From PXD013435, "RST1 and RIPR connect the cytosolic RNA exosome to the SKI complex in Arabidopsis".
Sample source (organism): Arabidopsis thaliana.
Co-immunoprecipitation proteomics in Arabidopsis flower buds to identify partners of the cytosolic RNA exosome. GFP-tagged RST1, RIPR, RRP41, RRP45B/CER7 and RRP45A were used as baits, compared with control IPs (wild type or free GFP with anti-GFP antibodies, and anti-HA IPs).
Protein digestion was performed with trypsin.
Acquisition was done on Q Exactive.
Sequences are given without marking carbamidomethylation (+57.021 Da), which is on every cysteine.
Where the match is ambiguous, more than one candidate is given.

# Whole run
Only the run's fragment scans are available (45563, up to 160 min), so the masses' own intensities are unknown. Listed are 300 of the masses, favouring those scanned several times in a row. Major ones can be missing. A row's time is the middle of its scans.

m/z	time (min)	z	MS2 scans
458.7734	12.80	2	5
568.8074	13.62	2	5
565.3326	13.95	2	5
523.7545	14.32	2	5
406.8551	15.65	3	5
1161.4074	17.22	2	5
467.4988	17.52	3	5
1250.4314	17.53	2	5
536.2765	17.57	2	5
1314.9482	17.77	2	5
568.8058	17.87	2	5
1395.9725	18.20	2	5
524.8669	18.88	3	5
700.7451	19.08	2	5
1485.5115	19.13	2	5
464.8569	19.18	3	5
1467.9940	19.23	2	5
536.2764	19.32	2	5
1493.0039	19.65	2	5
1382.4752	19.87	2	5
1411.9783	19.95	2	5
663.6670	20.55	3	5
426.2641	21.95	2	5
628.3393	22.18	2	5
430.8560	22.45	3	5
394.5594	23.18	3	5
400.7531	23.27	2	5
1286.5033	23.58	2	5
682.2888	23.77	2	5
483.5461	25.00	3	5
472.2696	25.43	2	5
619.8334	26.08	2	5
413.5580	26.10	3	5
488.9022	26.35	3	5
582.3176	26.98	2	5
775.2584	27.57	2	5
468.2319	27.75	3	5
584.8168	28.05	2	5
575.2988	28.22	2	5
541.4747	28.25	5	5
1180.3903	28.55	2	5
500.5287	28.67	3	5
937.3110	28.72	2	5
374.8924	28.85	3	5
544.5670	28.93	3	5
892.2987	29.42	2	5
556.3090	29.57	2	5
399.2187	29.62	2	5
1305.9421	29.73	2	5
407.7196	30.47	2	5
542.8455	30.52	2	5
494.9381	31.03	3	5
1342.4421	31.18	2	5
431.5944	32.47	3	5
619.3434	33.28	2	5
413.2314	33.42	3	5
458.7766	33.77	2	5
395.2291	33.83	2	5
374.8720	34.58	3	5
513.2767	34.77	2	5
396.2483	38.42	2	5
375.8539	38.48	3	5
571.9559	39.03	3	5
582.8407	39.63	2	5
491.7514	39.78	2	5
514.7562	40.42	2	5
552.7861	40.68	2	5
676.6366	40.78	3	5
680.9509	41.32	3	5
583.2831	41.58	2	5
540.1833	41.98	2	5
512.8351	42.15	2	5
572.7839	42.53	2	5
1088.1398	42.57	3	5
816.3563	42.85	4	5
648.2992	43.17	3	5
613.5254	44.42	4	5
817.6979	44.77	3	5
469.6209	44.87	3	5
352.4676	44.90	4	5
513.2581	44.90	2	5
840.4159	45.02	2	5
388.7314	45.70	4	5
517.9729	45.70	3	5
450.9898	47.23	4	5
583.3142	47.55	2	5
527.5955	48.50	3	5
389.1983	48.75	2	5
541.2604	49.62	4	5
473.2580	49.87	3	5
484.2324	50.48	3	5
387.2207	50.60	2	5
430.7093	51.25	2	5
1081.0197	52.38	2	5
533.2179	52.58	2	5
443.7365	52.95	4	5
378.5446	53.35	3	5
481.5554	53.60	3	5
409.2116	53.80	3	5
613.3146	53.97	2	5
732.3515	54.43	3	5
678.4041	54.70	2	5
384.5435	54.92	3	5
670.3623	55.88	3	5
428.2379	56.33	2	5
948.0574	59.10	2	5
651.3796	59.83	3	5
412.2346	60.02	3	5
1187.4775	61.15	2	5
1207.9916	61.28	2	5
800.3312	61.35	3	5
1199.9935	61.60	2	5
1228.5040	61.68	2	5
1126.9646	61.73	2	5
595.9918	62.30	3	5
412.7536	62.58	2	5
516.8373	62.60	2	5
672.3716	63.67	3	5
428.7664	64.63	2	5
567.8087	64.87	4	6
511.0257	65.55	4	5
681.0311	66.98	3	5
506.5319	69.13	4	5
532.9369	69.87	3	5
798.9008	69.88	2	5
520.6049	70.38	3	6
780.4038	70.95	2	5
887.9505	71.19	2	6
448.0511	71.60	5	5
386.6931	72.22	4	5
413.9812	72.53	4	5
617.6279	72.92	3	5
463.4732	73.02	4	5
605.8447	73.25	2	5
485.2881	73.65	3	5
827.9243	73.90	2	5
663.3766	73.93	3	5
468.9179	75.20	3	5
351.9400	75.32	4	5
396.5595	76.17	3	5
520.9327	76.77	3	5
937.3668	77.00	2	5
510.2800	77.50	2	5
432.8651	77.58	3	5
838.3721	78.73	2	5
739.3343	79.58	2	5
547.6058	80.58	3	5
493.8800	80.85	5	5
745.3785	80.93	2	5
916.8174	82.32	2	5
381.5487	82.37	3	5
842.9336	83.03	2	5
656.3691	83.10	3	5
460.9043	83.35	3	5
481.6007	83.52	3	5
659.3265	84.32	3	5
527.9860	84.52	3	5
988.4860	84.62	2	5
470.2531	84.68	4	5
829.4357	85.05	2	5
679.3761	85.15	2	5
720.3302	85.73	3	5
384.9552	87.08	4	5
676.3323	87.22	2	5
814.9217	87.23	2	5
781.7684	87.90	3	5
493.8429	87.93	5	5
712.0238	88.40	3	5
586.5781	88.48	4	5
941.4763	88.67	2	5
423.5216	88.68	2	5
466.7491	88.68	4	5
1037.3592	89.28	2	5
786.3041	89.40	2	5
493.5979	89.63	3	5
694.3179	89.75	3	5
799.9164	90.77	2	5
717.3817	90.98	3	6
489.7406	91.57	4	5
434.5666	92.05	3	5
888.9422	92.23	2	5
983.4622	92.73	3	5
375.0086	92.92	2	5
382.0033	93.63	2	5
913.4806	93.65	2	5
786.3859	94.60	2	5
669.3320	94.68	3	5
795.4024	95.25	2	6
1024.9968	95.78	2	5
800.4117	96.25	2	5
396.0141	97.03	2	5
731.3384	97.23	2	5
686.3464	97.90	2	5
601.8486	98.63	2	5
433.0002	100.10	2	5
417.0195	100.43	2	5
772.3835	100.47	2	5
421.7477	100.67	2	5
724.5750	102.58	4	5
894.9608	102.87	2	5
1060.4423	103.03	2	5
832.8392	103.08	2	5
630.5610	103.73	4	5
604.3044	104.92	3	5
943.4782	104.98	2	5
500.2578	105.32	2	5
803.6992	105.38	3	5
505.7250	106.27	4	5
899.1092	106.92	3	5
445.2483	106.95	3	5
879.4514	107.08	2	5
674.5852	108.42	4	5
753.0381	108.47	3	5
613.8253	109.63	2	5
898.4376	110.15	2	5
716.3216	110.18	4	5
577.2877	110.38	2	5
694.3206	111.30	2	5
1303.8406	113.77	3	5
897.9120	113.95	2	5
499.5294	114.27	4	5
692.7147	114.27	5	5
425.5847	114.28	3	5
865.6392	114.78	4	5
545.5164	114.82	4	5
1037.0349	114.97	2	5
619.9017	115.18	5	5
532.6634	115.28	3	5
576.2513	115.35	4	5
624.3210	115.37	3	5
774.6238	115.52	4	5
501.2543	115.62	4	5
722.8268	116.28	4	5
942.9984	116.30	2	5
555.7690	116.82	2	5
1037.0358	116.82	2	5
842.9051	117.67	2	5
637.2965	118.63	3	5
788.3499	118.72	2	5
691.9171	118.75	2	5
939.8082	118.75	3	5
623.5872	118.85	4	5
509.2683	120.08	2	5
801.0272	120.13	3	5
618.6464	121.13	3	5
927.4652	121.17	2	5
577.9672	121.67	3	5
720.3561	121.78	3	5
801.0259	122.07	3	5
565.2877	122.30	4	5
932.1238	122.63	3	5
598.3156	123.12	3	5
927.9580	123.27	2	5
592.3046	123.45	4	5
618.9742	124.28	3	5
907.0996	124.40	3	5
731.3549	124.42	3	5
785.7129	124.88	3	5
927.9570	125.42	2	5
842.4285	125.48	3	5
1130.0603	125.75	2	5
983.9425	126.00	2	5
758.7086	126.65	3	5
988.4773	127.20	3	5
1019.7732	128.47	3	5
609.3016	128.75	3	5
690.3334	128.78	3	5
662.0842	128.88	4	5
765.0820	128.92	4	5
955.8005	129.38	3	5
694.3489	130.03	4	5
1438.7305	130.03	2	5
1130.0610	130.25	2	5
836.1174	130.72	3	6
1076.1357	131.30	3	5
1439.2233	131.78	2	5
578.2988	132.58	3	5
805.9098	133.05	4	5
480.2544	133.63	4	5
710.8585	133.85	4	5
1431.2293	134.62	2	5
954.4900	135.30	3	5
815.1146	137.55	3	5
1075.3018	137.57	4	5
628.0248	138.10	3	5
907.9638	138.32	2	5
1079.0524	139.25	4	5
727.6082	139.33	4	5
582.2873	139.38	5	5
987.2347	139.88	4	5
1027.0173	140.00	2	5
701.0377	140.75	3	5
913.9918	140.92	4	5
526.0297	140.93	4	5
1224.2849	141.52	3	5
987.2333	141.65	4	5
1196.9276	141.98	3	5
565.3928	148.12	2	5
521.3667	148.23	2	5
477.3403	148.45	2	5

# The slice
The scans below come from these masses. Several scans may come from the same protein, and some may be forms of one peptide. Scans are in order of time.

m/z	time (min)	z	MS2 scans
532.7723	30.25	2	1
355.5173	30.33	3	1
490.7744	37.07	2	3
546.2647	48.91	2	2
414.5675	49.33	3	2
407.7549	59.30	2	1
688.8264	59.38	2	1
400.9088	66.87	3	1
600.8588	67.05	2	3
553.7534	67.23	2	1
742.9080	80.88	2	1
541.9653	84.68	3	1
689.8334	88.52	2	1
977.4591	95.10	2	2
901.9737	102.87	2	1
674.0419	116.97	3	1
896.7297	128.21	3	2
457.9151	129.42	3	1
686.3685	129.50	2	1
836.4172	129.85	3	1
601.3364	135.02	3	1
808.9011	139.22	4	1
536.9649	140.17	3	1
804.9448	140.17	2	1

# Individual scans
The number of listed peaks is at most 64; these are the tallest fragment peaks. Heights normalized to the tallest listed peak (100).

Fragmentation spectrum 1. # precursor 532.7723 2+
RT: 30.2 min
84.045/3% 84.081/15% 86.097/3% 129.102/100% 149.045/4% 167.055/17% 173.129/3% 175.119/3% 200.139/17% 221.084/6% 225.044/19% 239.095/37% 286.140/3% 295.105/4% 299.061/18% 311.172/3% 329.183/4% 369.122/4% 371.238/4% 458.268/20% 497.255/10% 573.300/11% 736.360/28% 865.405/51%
Hits:
  AKEYDSPVR, very strong, 99%
Ions assigned:
immonium E-H2O 84.05
immonium K-NH3 84.08
y1 175.12
b2 200.14
b3-H2O 311.17
b3 329.18
y3 371.24
y4 458.27
y8++ 497.26
y5 573.30
y6 736.36
y7 865.41

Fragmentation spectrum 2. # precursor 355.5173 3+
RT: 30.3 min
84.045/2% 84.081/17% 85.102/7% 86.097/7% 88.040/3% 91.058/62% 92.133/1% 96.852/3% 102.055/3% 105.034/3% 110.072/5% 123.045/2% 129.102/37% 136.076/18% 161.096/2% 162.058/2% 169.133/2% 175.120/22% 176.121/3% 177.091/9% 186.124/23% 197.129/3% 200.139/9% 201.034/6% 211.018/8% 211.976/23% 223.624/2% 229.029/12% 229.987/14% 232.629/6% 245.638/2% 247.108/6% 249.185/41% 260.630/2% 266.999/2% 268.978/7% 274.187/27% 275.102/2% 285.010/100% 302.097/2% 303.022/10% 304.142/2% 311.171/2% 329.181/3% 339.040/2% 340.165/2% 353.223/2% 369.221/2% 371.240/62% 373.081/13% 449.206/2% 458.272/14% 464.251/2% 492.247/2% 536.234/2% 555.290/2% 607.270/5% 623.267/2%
Same neutral mass as scan 1, at another charge and at about the same time. Shared peaks include scan 1's b2, b3, y1, y3 and y4.
Hits:
  AKEYDSPVR, very strong, 99%
Ions assigned:
immonium E-H2O 84.05
immonium K-NH3 84.08
immonium D 88.04
immonium E 102.06
immonium Y 136.08
y1 175.12
y1 isotope 176.12
y3++ 186.12
b2 200.14
y2 274.19
b5++ 304.14
b3-H2O 311.17
b3 329.18
y3 371.24
y4 458.27
a4 464.25
b4 492.25
internal KEYD 536.23
y5-H2O 555.29
b5 607.27

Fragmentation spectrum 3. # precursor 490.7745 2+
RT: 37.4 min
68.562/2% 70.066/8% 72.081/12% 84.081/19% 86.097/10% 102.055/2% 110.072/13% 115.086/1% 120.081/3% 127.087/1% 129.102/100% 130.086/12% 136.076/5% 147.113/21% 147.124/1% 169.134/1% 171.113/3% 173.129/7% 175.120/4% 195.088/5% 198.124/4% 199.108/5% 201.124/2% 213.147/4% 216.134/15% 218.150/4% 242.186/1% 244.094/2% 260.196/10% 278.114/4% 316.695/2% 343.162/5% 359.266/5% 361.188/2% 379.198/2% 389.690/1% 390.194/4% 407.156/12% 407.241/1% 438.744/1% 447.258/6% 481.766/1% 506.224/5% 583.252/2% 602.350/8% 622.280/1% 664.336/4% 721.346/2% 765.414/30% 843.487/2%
Hits:
  SKYNEVLK, very strong, 99%
Ions assigned:
immonium V 72.08
immonium K-NH3 84.08
immonium L/I 86.10
immonium E 102.06
y1-H2O 129.10
y1-NH3 130.09
immonium Y 136.08
y1 147.11
b2-H2O 198.12
b2-NH3 199.11
b2 216.13
y2-H2O 242.19
internal NE 244.09
y2 260.20
internal YN 278.11
internal NEV 343.16
y3 359.27
b3-H2O 361.19
b3 379.20
internal YNE 407.16
y7-NH3++ 438.74
y7++ 447.26
prec-H2O++ 481.77
internal YNEV 506.22
y5 602.35
b5 622.28
b6 721.35
y6 765.41

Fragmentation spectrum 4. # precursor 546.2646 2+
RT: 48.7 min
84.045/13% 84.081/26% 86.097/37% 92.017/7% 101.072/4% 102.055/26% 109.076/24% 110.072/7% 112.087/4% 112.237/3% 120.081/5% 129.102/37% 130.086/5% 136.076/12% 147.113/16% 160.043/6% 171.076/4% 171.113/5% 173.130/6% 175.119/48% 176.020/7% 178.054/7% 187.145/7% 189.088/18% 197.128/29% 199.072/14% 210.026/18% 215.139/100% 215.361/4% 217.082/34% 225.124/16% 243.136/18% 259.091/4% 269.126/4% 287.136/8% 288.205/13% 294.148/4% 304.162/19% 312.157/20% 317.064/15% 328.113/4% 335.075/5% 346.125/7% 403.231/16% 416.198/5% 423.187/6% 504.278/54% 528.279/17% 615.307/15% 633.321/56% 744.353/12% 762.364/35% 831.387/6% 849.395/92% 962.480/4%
Hits:
  ELSEETVER, very strong, 99%
Ions assigned:
immonium E-H2O 84.05
immonium L/I 86.10
a1 102.06
immonium R-NH3 112.09
y1 175.12
internal SE-CO 189.09
internal SE-H2O 199.07
a2 215.14
internal SE 217.08
b2-H2O 225.12
b2 243.14
internal EE 259.09
y2-NH3 287.14
y2 304.16
b3-H2O 312.16
internal SEE-H2O 328.11
internal SEE 346.13
y3 403.23
y7-H2O++ 416.20
y4 504.28
y5-H2O 615.31
y5 633.32
y6-H2O 744.35
y6 762.36
y7-H2O 831.39
y7 849.40
y8 962.48

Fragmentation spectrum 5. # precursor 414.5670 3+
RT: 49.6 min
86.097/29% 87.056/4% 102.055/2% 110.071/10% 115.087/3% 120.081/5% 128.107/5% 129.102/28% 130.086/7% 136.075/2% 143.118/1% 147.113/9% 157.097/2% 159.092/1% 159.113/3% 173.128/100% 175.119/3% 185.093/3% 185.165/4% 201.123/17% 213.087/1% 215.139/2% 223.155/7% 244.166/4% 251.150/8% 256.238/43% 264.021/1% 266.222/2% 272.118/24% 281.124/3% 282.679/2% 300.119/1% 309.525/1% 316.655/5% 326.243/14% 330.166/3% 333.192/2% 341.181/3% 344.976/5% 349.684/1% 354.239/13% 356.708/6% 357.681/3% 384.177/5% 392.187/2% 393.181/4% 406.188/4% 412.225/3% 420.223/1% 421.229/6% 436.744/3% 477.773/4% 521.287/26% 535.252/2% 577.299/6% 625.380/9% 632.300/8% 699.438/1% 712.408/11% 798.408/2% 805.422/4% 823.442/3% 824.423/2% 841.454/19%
Hits:
  SISIESPRQPK, very strong, 99%
Ions assigned:
immonium L/I 86.10
immonium E 102.06
y1-H2O 129.10
y1-NH3 130.09
y1 147.11
internal SP-CO 157.10
a2 173.13
internal SP 185.09
b2 201.12
y2 244.17
internal SIE 330.17
y6++ 356.71
y7-H2O++ 412.23
y7++ 421.23
y8++ 477.77
y9++ 521.29
y5 625.38
y6 712.41
y7-H2O 823.44
y7-NH3 824.42
y7 841.45

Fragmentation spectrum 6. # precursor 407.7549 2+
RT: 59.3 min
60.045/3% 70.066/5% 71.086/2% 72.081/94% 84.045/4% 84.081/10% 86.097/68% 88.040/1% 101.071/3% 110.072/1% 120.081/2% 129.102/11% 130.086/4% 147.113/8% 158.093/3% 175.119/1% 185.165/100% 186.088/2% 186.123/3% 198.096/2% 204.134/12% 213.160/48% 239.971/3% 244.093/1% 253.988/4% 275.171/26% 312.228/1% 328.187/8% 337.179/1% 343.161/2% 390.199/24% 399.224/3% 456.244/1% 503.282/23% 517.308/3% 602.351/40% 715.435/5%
Hits:
  VLVIDAGK, very strong, 98%
Ions assigned:
immonium V 72.08
immonium K-NH3 84.08
immonium L/I 86.10
immonium D 88.04
y1-H2O 129.10
y1-NH3 130.09
y1 147.11
a2 185.17
y2-H2O 186.12
y2 204.13
b2 213.16
internal DAG 244.09
y3 275.17
b3 312.23
internal VID 328.19
y4 390.20
internal VIDA 399.22
y5 503.28
y6 602.35
y7 715.44

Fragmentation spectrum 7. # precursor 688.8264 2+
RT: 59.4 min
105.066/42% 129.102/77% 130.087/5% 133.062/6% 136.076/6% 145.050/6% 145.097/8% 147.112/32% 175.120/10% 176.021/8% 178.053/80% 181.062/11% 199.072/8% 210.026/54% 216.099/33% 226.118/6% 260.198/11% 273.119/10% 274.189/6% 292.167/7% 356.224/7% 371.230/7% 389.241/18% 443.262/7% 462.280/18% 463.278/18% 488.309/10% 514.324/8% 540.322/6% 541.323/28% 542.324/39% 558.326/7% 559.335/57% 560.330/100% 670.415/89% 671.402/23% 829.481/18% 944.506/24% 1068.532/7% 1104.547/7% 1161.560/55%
Hits:
  SQGCDGNVAVEIK, very strong, 99%
Ions assigned:
y1-H2O 129.10
y1-NH3 130.09
y1 147.11
b2-NH3 199.07
b2 216.10
y2 260.20
b3 273.12
y3-H2O 371.23
y3 389.24
y4 488.31
y5-NH3 542.32
y8 829.48
y9 944.51
y10 1104.55
y11 1161.56

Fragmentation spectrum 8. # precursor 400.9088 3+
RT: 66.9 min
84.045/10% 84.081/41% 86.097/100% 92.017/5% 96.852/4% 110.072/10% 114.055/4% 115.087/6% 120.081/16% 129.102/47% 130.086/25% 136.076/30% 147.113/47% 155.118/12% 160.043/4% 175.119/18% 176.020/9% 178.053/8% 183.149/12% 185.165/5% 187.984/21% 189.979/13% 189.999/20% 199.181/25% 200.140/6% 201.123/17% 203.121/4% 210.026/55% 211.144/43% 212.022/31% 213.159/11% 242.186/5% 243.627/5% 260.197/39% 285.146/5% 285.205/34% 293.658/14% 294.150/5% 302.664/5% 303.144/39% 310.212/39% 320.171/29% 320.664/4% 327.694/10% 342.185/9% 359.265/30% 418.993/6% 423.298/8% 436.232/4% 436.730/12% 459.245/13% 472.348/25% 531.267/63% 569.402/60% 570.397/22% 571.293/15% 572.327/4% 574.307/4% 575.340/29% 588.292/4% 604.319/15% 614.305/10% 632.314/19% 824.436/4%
Hits:
  YRPNTPLVLK, very strong, 99%
Ions assigned:
immonium K-NH3 84.08
immonium L/I 86.10
y1-H2O 129.10
y1-NH3 130.09
immonium Y 136.08
y1 147.11
internal PL-CO 183.15
internal LV-CO 185.17
internal PL 211.14
internal LV 213.16
y2-H2O 242.19
y2 260.20
y5++ 285.21
b2-NH3 303.14
internal PLV 310.21
b2 320.17
y3 359.27
internal PLVL 423.30
y4 472.35
b4 531.27
y5 569.40
a5 604.32
b5-H2O 614.31
b5 632.31
b7-H2O 824.44

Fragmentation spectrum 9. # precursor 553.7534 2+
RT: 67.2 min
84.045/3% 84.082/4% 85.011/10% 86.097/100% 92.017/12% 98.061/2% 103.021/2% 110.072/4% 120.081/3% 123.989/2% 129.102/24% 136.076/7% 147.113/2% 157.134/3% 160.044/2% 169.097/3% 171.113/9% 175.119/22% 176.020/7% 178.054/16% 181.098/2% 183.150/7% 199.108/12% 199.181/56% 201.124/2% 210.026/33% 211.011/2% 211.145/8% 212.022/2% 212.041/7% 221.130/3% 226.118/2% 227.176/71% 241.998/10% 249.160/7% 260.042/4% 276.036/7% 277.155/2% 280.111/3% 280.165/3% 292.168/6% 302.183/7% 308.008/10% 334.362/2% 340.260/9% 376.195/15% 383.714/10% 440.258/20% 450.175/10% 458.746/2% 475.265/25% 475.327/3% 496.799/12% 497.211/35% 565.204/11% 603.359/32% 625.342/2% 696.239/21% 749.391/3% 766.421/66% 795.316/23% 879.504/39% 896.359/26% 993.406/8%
Hits:
  IPTVMDCDR, very strong, 99%
Ions assigned:
immonium L/I 86.10
y1 175.12
a2 183.15
b2 211.15
y3 450.18
y8++ 497.21
y4 565.20
y5 696.24
y6 795.32
y7 896.36
y8 993.41
Probable co-eluting peptide: LLIYKVSNR/2 at m/z 553.34, with b2 227.18, b3 340.26, y3 376.20, y4 475.27, y5 603.36, y6 766.42, y7 879.50

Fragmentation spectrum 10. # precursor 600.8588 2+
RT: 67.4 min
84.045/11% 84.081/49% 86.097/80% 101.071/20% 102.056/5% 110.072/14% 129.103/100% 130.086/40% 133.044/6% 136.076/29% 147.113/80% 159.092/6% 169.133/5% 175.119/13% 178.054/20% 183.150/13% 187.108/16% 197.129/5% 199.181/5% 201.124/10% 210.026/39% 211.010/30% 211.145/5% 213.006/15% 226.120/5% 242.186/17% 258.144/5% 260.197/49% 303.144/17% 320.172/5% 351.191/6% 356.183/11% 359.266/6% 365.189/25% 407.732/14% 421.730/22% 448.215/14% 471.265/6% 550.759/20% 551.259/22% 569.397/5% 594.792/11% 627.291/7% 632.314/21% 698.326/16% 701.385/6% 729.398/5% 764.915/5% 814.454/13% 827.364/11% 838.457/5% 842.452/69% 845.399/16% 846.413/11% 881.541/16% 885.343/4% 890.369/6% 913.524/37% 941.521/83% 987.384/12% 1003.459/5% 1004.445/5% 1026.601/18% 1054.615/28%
Same neutral mass as scan 8, at another charge. Recurring here: that scan's b2, b5, y1, y2, y3 and y5.
Hits:
  YRPNTPLVLK, very strong, 99%
Ions assigned:
immonium K-NH3 84.08
immonium L/I 86.10
y1-H2O 129.10
y1-NH3 130.09
immonium Y 136.08
y1 147.11
internal PL-CO 183.15
internal PL 211.15
y2-H2O 242.19
y2 260.20
b2-NH3 303.14
b2 320.17
b6-H2O++ 356.18
y3 359.27
b6++ 365.19
b7++ 421.73
b8++ 471.27
y5 569.40
b5 632.31
a7 814.45
b7 842.45
y8 881.54
a8 913.52
b8 941.52
b9 1054.62

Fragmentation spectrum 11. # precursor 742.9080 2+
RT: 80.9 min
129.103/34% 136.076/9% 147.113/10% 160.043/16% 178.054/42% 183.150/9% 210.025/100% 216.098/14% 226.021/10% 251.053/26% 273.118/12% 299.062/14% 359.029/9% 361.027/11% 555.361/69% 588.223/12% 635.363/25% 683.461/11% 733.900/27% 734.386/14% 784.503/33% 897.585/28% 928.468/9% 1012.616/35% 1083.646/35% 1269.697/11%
Hits:
  TNGEADITKPLLGR, very strong, 99%
Ions assigned:
b2 216.10
b3 273.12
y5 555.36
b6 588.22
y12++ 635.36
y6 683.46
prec-H2O++ 733.90
prec-NH3++ 734.39
y7 784.50
y8 897.59
y9 1012.62
y10 1083.65
y12 1269.70

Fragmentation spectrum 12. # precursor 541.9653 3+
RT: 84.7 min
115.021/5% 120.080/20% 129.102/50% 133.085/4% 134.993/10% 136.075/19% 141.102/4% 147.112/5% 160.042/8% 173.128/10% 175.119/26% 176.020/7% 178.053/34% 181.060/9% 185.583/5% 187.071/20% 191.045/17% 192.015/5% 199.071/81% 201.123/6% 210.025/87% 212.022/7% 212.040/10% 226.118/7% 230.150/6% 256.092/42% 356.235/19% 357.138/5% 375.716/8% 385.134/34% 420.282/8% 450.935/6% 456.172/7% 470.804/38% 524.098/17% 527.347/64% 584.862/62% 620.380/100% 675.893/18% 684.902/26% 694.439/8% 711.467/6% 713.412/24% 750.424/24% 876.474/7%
Hits:
  TN(-nh3)GEADITKPLLGRR, moderate, 75%
Ions assigned:
y1 175.12
b2-H2O 181.06
internal GE 187.07
b2 199.07
internal TK 230.15
b3 256.09
y6++ 356.24
a4 357.14
b4 385.13
y7++ 420.28
b5 456.17
y8++ 470.80
y9++ 527.35
y10++ 584.86
y11++ 620.38
y12-H2O++ 675.89
y12++ 684.90
y6-NH3 694.44
y6 711.47
y13++ 713.41

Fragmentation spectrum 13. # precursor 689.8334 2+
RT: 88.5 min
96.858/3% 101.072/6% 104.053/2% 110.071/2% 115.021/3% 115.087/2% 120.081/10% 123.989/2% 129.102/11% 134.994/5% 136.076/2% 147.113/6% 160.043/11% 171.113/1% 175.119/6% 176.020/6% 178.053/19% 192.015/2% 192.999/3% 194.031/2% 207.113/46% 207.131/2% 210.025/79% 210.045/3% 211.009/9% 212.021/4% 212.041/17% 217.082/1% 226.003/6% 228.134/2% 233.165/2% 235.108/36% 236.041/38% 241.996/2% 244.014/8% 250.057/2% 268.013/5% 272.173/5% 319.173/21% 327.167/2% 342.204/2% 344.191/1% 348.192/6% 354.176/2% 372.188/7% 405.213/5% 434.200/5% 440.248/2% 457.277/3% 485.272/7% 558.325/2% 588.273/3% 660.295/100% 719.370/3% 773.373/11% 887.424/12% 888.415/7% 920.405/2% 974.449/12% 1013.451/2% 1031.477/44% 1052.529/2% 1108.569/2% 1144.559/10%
Hits:
  SFLGSNIPEDGSR, very strong, 99%
Ions assigned:
immonium F 120.08
internal LG 171.11
y1 175.12
a2 207.11
internal NI 228.13
b2 235.11
y3 319.17
b3 348.19
internal LGSN 372.19
b4 405.21
y4 434.20
b6-H2O 588.27
y6 660.30
b7 719.37
y7 773.37
y8 887.42
y9 974.45
y10 1031.48
y11 1144.56

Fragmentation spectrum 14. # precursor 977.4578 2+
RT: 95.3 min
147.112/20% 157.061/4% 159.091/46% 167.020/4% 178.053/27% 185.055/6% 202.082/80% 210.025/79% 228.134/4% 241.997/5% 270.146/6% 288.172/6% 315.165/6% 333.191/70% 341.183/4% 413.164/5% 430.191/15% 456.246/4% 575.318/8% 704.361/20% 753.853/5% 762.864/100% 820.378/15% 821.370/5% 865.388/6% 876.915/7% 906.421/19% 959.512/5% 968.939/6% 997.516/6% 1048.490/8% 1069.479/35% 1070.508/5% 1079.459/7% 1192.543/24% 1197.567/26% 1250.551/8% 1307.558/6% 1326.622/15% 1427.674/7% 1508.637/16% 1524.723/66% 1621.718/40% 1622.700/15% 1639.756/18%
Hits:
  SNIDPTEKYSDEEIWK, very strong, 99%
Ions assigned:
y1 147.11
immonium W 159.09
b2-NH3 185.06
b2 202.08
internal NI 228.13
b3 315.17
y2 333.19
b4-NH3 413.16
b4 430.19
internal PTEK 456.25
y4 575.32
y5 704.36
y12-H2O++ 753.85
y12++ 762.86
y13++ 820.38
y14++ 876.92
y7 906.42
prec-NH3++ 968.94
b9 1048.49
y8 1069.48
y9 1197.57
b11 1250.55
y10 1326.62
y11 1427.67
b13 1508.64
y12 1524.72
b14 1621.72
y13-NH3 1622.70
y13 1639.76

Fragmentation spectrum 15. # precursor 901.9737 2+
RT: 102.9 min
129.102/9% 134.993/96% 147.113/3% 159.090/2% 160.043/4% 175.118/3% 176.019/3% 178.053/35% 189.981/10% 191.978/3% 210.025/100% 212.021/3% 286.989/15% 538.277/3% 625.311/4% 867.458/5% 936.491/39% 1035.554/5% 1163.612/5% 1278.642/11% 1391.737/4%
Hits:
  SPLNLDQVPTLSPEHR, very strong, 99%
Ions assigned:
y1 175.12
y4 538.28
y5 625.31
b8 867.46
y8 936.49
y9 1035.55
y10 1163.61
y11 1278.64
y12 1391.74

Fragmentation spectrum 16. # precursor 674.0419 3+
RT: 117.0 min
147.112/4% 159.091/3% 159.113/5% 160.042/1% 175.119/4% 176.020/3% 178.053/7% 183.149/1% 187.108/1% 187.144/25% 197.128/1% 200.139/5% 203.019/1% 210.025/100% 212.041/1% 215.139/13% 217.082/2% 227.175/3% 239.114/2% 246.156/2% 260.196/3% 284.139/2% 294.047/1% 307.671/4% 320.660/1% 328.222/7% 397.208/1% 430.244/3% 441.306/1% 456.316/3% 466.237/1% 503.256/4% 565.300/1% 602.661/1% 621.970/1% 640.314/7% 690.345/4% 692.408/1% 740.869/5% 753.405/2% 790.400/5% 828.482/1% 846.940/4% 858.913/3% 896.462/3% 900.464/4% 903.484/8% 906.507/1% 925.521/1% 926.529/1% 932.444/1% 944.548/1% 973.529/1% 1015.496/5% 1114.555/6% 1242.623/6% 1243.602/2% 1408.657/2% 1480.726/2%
Hits:
  TILLVTHQVDFLHNVDR, strong, 90%
Ions assigned:
y1 175.12
a2 187.14
b2-H2O 197.13
b2 215.14
y5++ 320.66
b3 328.22
b4 441.31
internal VTHQ 466.24
y4 503.26
y15+++ 602.66
y5 640.31
y11++ 690.35
y12++ 740.87
y6 753.41
y13++ 790.40
y14++ 846.94
y7 900.46
y15++ 903.48
y8 1015.50
y9 1114.56
y10 1242.62
y12 1480.73

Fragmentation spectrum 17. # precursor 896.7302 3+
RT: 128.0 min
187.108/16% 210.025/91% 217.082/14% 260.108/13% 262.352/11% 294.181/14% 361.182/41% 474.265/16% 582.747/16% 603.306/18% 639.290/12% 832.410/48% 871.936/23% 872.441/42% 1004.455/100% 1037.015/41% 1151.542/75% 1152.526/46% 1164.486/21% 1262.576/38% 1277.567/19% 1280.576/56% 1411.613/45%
Hits:
  VCCLEKDMQIMEFGDQTEIGER, strong, 90%
Ions assigned:
b2 260.11
y3 361.18
y4 474.27
b9++ 582.75
y5 603.31
b10++ 639.29
y7 832.41
y9 1004.46
y10 1151.54
b9 1164.49
y11-H2O 1262.58
b10 1277.57
y11 1280.58
y12 1411.61

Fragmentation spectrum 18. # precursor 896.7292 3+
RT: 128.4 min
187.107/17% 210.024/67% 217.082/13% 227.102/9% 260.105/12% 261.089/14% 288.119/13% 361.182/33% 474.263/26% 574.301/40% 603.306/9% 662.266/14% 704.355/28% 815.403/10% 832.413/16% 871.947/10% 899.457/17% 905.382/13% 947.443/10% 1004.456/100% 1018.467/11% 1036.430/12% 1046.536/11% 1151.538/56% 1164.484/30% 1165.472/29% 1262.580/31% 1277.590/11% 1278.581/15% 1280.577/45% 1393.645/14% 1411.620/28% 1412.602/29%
The same precursor as scan 17 and at about the same time. The peaks in common include scan 17's y3, y4, y5, y7, y9, y10, y11 and y12.
Hits:
  VCCLEKDMQIMEFGDQTEIGER, very strong, 99%
Ions assigned:
b2 260.11
internal ME 261.09
y3 361.18
y4 474.26
y5 603.31
b5 662.27
y6 704.36
y7-NH3 815.40
y7 832.41
b7 905.38
y8 947.44
y9 1004.46
b8 1036.43
y10 1151.54
b9 1164.48
y11-H2O 1262.58
b10 1277.59
y11 1280.58
y12 1411.62

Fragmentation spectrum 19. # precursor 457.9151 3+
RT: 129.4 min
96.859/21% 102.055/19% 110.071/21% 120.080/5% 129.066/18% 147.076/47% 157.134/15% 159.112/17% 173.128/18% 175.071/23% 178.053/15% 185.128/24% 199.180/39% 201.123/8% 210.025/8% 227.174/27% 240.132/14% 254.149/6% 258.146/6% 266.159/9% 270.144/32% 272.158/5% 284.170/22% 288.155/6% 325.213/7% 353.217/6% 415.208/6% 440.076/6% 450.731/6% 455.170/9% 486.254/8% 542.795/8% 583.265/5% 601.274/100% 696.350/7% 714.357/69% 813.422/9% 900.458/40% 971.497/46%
Hits:
  SSLLASVLGEMHK, very strong, 99%
Ions assigned:
immonium E 102.06
immonium H 110.07
a2 147.08
internal LA-CO 157.13
internal SL-CO 173.13
b2 175.07
internal LA 185.13
internal LL-CO 199.18
internal SL 201.12
internal LL 227.17
internal ASV-H2O 240.13
internal LAS-H2O 254.15
internal ASV 258.15
y2-H2O 266.16
b3-H2O 270.14
internal LAS 272.16
y2 284.17
b3 288.16
y3 415.21
y8++ 450.73
internal GEMH 455.17
y9++ 486.25
y10++ 542.80
y5-H2O 583.27
y5 601.27
y6-H2O 696.35
y6 714.36
y7 813.42
y8 900.46
y9 971.50

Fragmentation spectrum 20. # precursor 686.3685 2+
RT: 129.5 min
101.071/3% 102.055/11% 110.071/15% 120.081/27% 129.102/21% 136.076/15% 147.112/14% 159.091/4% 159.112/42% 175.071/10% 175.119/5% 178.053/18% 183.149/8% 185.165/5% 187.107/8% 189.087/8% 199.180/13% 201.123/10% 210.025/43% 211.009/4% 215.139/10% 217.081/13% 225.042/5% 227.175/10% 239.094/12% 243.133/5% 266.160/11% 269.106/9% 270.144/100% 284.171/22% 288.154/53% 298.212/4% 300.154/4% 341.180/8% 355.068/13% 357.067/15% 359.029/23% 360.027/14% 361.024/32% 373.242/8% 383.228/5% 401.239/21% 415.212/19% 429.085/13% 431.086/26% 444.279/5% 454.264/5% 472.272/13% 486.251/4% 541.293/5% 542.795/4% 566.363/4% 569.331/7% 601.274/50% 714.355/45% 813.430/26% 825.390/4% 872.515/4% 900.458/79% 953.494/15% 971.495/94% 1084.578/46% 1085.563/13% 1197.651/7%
Same neutral mass as scan 19, at another charge and at about the same time. The peaks in common include scan 19's y3, y5, y6, y7, y8, y9, y9++ and y10++.
Hits:
  SSLLASVLGEMHK, very strong, 99%
Ions assigned:
immonium E 102.06
immonium H 110.07
y1-H2O 129.10
y1 147.11
internal SV-CO 159.11
b2 175.07
internal SV 187.11
internal LL-CO 199.18
internal SL 201.12
internal LL 227.18
y2-H2O 266.16
internal MH 269.11
b3-H2O 270.14
y2 284.17
b3 288.15
internal LLA 298.21
internal LGE 300.15
a4 373.24
b4-H2O 383.23
b4 401.24
y3 415.21
a5 444.28
b5-H2O 454.26
b5 472.27
y9++ 486.25
b6-H2O 541.29
y10++ 542.80
y5 601.27
y6 714.36
y7 813.43
y8 900.46
y9-H2O 953.49
y9 971.50
y10 1084.58
y11 1197.65

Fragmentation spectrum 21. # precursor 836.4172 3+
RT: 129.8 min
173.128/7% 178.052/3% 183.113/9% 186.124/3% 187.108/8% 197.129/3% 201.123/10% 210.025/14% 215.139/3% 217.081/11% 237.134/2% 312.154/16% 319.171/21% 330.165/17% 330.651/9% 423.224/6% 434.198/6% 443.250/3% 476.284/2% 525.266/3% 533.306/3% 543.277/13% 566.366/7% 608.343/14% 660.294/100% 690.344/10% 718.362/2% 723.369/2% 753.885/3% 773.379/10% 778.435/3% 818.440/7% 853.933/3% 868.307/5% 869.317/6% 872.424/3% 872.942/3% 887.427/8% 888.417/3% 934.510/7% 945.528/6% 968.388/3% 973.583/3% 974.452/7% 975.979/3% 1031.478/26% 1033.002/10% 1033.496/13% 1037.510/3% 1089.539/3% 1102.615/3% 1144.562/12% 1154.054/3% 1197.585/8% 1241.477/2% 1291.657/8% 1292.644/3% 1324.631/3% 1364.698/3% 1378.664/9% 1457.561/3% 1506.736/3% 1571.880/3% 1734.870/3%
Relative to scan 13, this peptide measures about 1128.58 Da heavier. Shared peaks include that scan's y3, y4, y6, y7, y8, y9, y10 and y11.
Hits:
  LSELNDESIKSFLGSNIPEDGSR, very strong, 99%
Ions assigned:
a2 173.13
b2-H2O 183.11
b2 201.12
internal SE 217.08
b3-H2O 312.15
y3 319.17
b3 330.17
y6++ 330.65
y4 434.20
b4 443.25
internal IKSF 476.28
y6 660.29
y14++ 753.89
y7 773.38
y16++ 853.93
y8 887.43
y9 974.45
y18++ 975.98
y10 1031.48
y19++ 1033.00
y19++ isotope 1033.50
b19++ 1037.51
y20++ 1089.54
y11 1144.56
y21++ 1154.05
y22++ 1197.59
y13 1378.66
y14 1506.74
b16 1734.87

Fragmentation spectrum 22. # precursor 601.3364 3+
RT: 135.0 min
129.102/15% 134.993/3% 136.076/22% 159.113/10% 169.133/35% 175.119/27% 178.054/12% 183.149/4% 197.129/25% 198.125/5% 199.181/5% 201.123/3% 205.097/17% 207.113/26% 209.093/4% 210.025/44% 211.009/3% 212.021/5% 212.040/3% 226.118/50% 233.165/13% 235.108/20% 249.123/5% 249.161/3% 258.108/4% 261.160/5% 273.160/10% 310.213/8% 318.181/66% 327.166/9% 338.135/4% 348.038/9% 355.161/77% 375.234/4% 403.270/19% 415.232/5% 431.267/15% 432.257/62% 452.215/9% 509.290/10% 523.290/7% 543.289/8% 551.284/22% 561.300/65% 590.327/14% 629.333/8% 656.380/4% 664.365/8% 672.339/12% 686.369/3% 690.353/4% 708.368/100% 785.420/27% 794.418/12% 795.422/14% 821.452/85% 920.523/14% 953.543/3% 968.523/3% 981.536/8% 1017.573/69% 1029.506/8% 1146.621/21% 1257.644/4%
Hits:
  FGIIPQEPVLFEGTVR, very strong, 99%
Ions assigned:
internal PV-CO 169.13
y1 175.12
internal PV 197.13
internal PQ-CO 198.13
internal TV 201.12
b2 205.10
internal PQ 226.12
internal LF-CO 233.17
internal QE 258.11
internal LF 261.16
internal PVL 310.21
b3 318.18
internal PQE 355.16
y3 375.23
a4 403.27
y4-NH3 415.23
b4 431.27
y4 432.26
internal PQEP 452.22
y9++ 509.29
y5-H2O 543.29
internal PQEPV 551.28
y5 561.30
y11-NH3++ 629.33
b6 656.38
internal PQEPVL 664.37
y12++ 686.37
y6-H2O 690.35
y6 708.37
b7 785.42
y7 821.45
y8 920.52
a9 953.54
b9 981.54
y9 1017.57
y10 1146.62
y11-NH3 1257.64

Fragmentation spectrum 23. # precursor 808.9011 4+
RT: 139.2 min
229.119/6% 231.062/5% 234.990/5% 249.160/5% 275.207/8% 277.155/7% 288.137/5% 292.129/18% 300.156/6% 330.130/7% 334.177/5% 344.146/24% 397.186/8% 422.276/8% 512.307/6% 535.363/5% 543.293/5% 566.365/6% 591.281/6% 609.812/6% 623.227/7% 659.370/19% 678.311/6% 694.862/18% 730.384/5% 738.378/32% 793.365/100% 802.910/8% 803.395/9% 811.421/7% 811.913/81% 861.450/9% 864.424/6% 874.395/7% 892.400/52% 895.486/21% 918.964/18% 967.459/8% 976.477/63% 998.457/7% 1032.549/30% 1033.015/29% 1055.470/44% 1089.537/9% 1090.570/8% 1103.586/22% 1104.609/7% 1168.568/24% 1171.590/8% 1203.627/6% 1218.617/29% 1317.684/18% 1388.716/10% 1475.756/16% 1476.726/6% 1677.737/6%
Hits:
  AVYQESDVYLLDDVFSAVDAHTGSDIFKK, very strong, 99%
Ions assigned:
internal LD 229.12
internal DD 231.06
internal YL-CO 249.16
y2 275.21
internal YL 277.16
internal YQ 292.13
internal DDV 330.13
b3 334.18
internal LDD 344.15
y3 422.28
y4 535.36
y10-H2O++ 543.29
b5 591.28
y11++ 609.81
b6 678.31
y13++ 694.86
y14++ 738.38
y15-H2O++ 802.91
y15-NH3++ 803.40
y15++ 811.91
y16++ 861.45
b8-H2O 874.40
b8 892.40
y8 895.49
y17++ 918.96
y18-H2O++ 967.46
y18++ 976.48
y9 1032.55
y19++ 1033.02
b9 1055.47
y10 1103.59
b10 1168.57
y11 1218.62
y12 1317.68
y13 1388.72
y14 1475.76

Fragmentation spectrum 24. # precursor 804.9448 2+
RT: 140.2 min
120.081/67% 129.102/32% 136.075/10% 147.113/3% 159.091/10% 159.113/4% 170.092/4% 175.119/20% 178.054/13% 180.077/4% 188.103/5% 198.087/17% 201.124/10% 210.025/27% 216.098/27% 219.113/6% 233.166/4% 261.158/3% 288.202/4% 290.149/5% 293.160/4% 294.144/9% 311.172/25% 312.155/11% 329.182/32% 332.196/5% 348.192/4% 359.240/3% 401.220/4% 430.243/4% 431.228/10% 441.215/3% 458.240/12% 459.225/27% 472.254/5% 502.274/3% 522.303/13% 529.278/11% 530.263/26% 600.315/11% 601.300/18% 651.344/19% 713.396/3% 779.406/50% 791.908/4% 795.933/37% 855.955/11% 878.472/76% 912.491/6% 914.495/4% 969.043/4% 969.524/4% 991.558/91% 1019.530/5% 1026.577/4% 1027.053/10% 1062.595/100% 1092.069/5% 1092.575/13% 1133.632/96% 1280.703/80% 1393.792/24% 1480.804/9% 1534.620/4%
Hits:
  QSLFAALVQEYALR, very strong, 99%
Ions assigned:
immonium F 120.08
immonium Y 136.08
y1 175.12
a2 188.10
b2-H2O 198.09
internal SL 201.12
b2 216.10
internal FA 219.11
internal LF-CO 233.17
internal LF 261.16
y2 288.20
internal FAA 290.15
b3-H2O 311.17
b3-NH3 312.16
b3 329.18
internal LFA 332.20
internal SLF 348.19
y3 359.24
y7-NH3++ 431.23
b4-H2O 458.24
b4-NH3 459.23
y4 522.30
b5-H2O 529.28
b5-NH3 530.26
b6-H2O 600.32
b6-NH3 601.30
y5 651.34
b7-H2O 713.40
y6 779.41
prec-H2O++ 795.93
y7 878.47
y8 991.56
y9 1062.60
y10 1133.63
y11 1280.70
y12 1393.79
y13 1480.80

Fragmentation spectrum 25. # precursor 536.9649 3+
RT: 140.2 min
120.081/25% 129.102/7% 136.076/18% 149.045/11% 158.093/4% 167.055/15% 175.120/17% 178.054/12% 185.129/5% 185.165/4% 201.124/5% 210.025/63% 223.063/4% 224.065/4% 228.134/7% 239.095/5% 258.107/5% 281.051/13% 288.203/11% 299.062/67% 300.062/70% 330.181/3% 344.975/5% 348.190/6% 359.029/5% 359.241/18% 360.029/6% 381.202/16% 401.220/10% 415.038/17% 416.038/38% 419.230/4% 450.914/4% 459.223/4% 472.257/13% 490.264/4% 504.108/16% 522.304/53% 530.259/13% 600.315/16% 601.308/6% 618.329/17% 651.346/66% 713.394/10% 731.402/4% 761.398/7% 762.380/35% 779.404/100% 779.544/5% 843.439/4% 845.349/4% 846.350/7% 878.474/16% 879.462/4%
Same neutral mass as scan 24, at another charge and at about the same time. Shared peaks include that scan's y1, y2, y3, y4, y5, y6 and y7.
Hits:
  QSLFAALVQEYALR, very strong, 99%
Ions assigned:
immonium F 120.08
immonium Y 136.08
y1-NH3 158.09
y1 175.12
internal AL 185.13
internal SL 201.12
internal VQ 228.13
internal QE 258.11
y2 288.20
internal SLF-H2O 330.18
internal SLF 348.19
y3 359.24
y6-H2O++ 381.20
internal SLFA 419.23
b4-NH3 459.22
y4 522.30
b5-NH3 530.26
b6-H2O 600.32
b6 618.33
y5 651.35
b7-H2O 713.39
b7 731.40
y6-H2O 761.40
y6-NH3 762.38
y6 779.40
y7 878.47

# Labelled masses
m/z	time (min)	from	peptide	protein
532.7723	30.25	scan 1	AKEYDSPVR	ABCC14
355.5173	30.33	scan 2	AKEYDSPVR	ABCC14
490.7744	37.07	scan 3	SKYNEVLK	ABCC14
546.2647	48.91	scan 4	ELSEETVER	ABCC14
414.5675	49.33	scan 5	SISIESPRQPK	ABCC14
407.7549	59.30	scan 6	VLVIDAGK	ABCC14 (or a close relative)
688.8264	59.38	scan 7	SQGCDGNVAVEIK	ABCC14
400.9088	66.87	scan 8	YRPNTPLVLK	ABCC14 (or a close relative)
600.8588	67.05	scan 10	YRPNTPLVLK	ABCC14 (or a close relative)
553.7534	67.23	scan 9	IPTVMDCDR	ABCC14
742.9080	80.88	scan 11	TNGEADITKPLLGR	ABCC14
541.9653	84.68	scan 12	TN(-nh3)GEADITKPLLGRR (uncertain)	ABCC14, if the peptide is right
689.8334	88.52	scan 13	SFLGSNIPEDGSR	ABCC14
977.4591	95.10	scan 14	SNIDPTEKYSDEEIWK	ABCC14
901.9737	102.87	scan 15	SPLNLDQVPTLSPEHR	ABCC14
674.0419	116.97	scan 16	TILLVTHQVDFLHNVDR	ABCC14
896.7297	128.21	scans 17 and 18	VCCLEKDMQIMEFGDQTEIGER	ABCC14
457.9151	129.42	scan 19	SSLLASVLGEMHK	ABCC14
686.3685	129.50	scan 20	SSLLASVLGEMHK	ABCC14
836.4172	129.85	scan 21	LSELNDESIKSFLGSNIPEDGSR	ABCC14
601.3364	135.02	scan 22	FGIIPQEPVLFEGTVR	ABCC14 (or a close relative)
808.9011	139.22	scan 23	AVYQESDVYLLDDVFSAVDAHTGSDIFKK	ABCC14
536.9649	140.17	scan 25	QSLFAALVQEYALR	ABCC14
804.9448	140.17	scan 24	QSLFAALVQEYALR	ABCC14

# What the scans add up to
- Scans 1, 2, 3, 4, 5, 6, 7, 8, 9, 10, 11, 13, 14, 15, 16, 17, 18, 19, 20, 21, 22, 23, 24 and 25: 19 peptides of ABC transporter C family member 14 (ABCC14, Q9LZJ5). These scans cover residues 74-87, 274-289, 621-642, 681-693, 731-760, 777-805, 815-831, 892-902, 928-950, 1306-1315, 1374-1405, 1492-1517 and 1522-1535 of its 1539 residues. 3 of the peptides could also come from a close relative. Scan 12 may belong here too.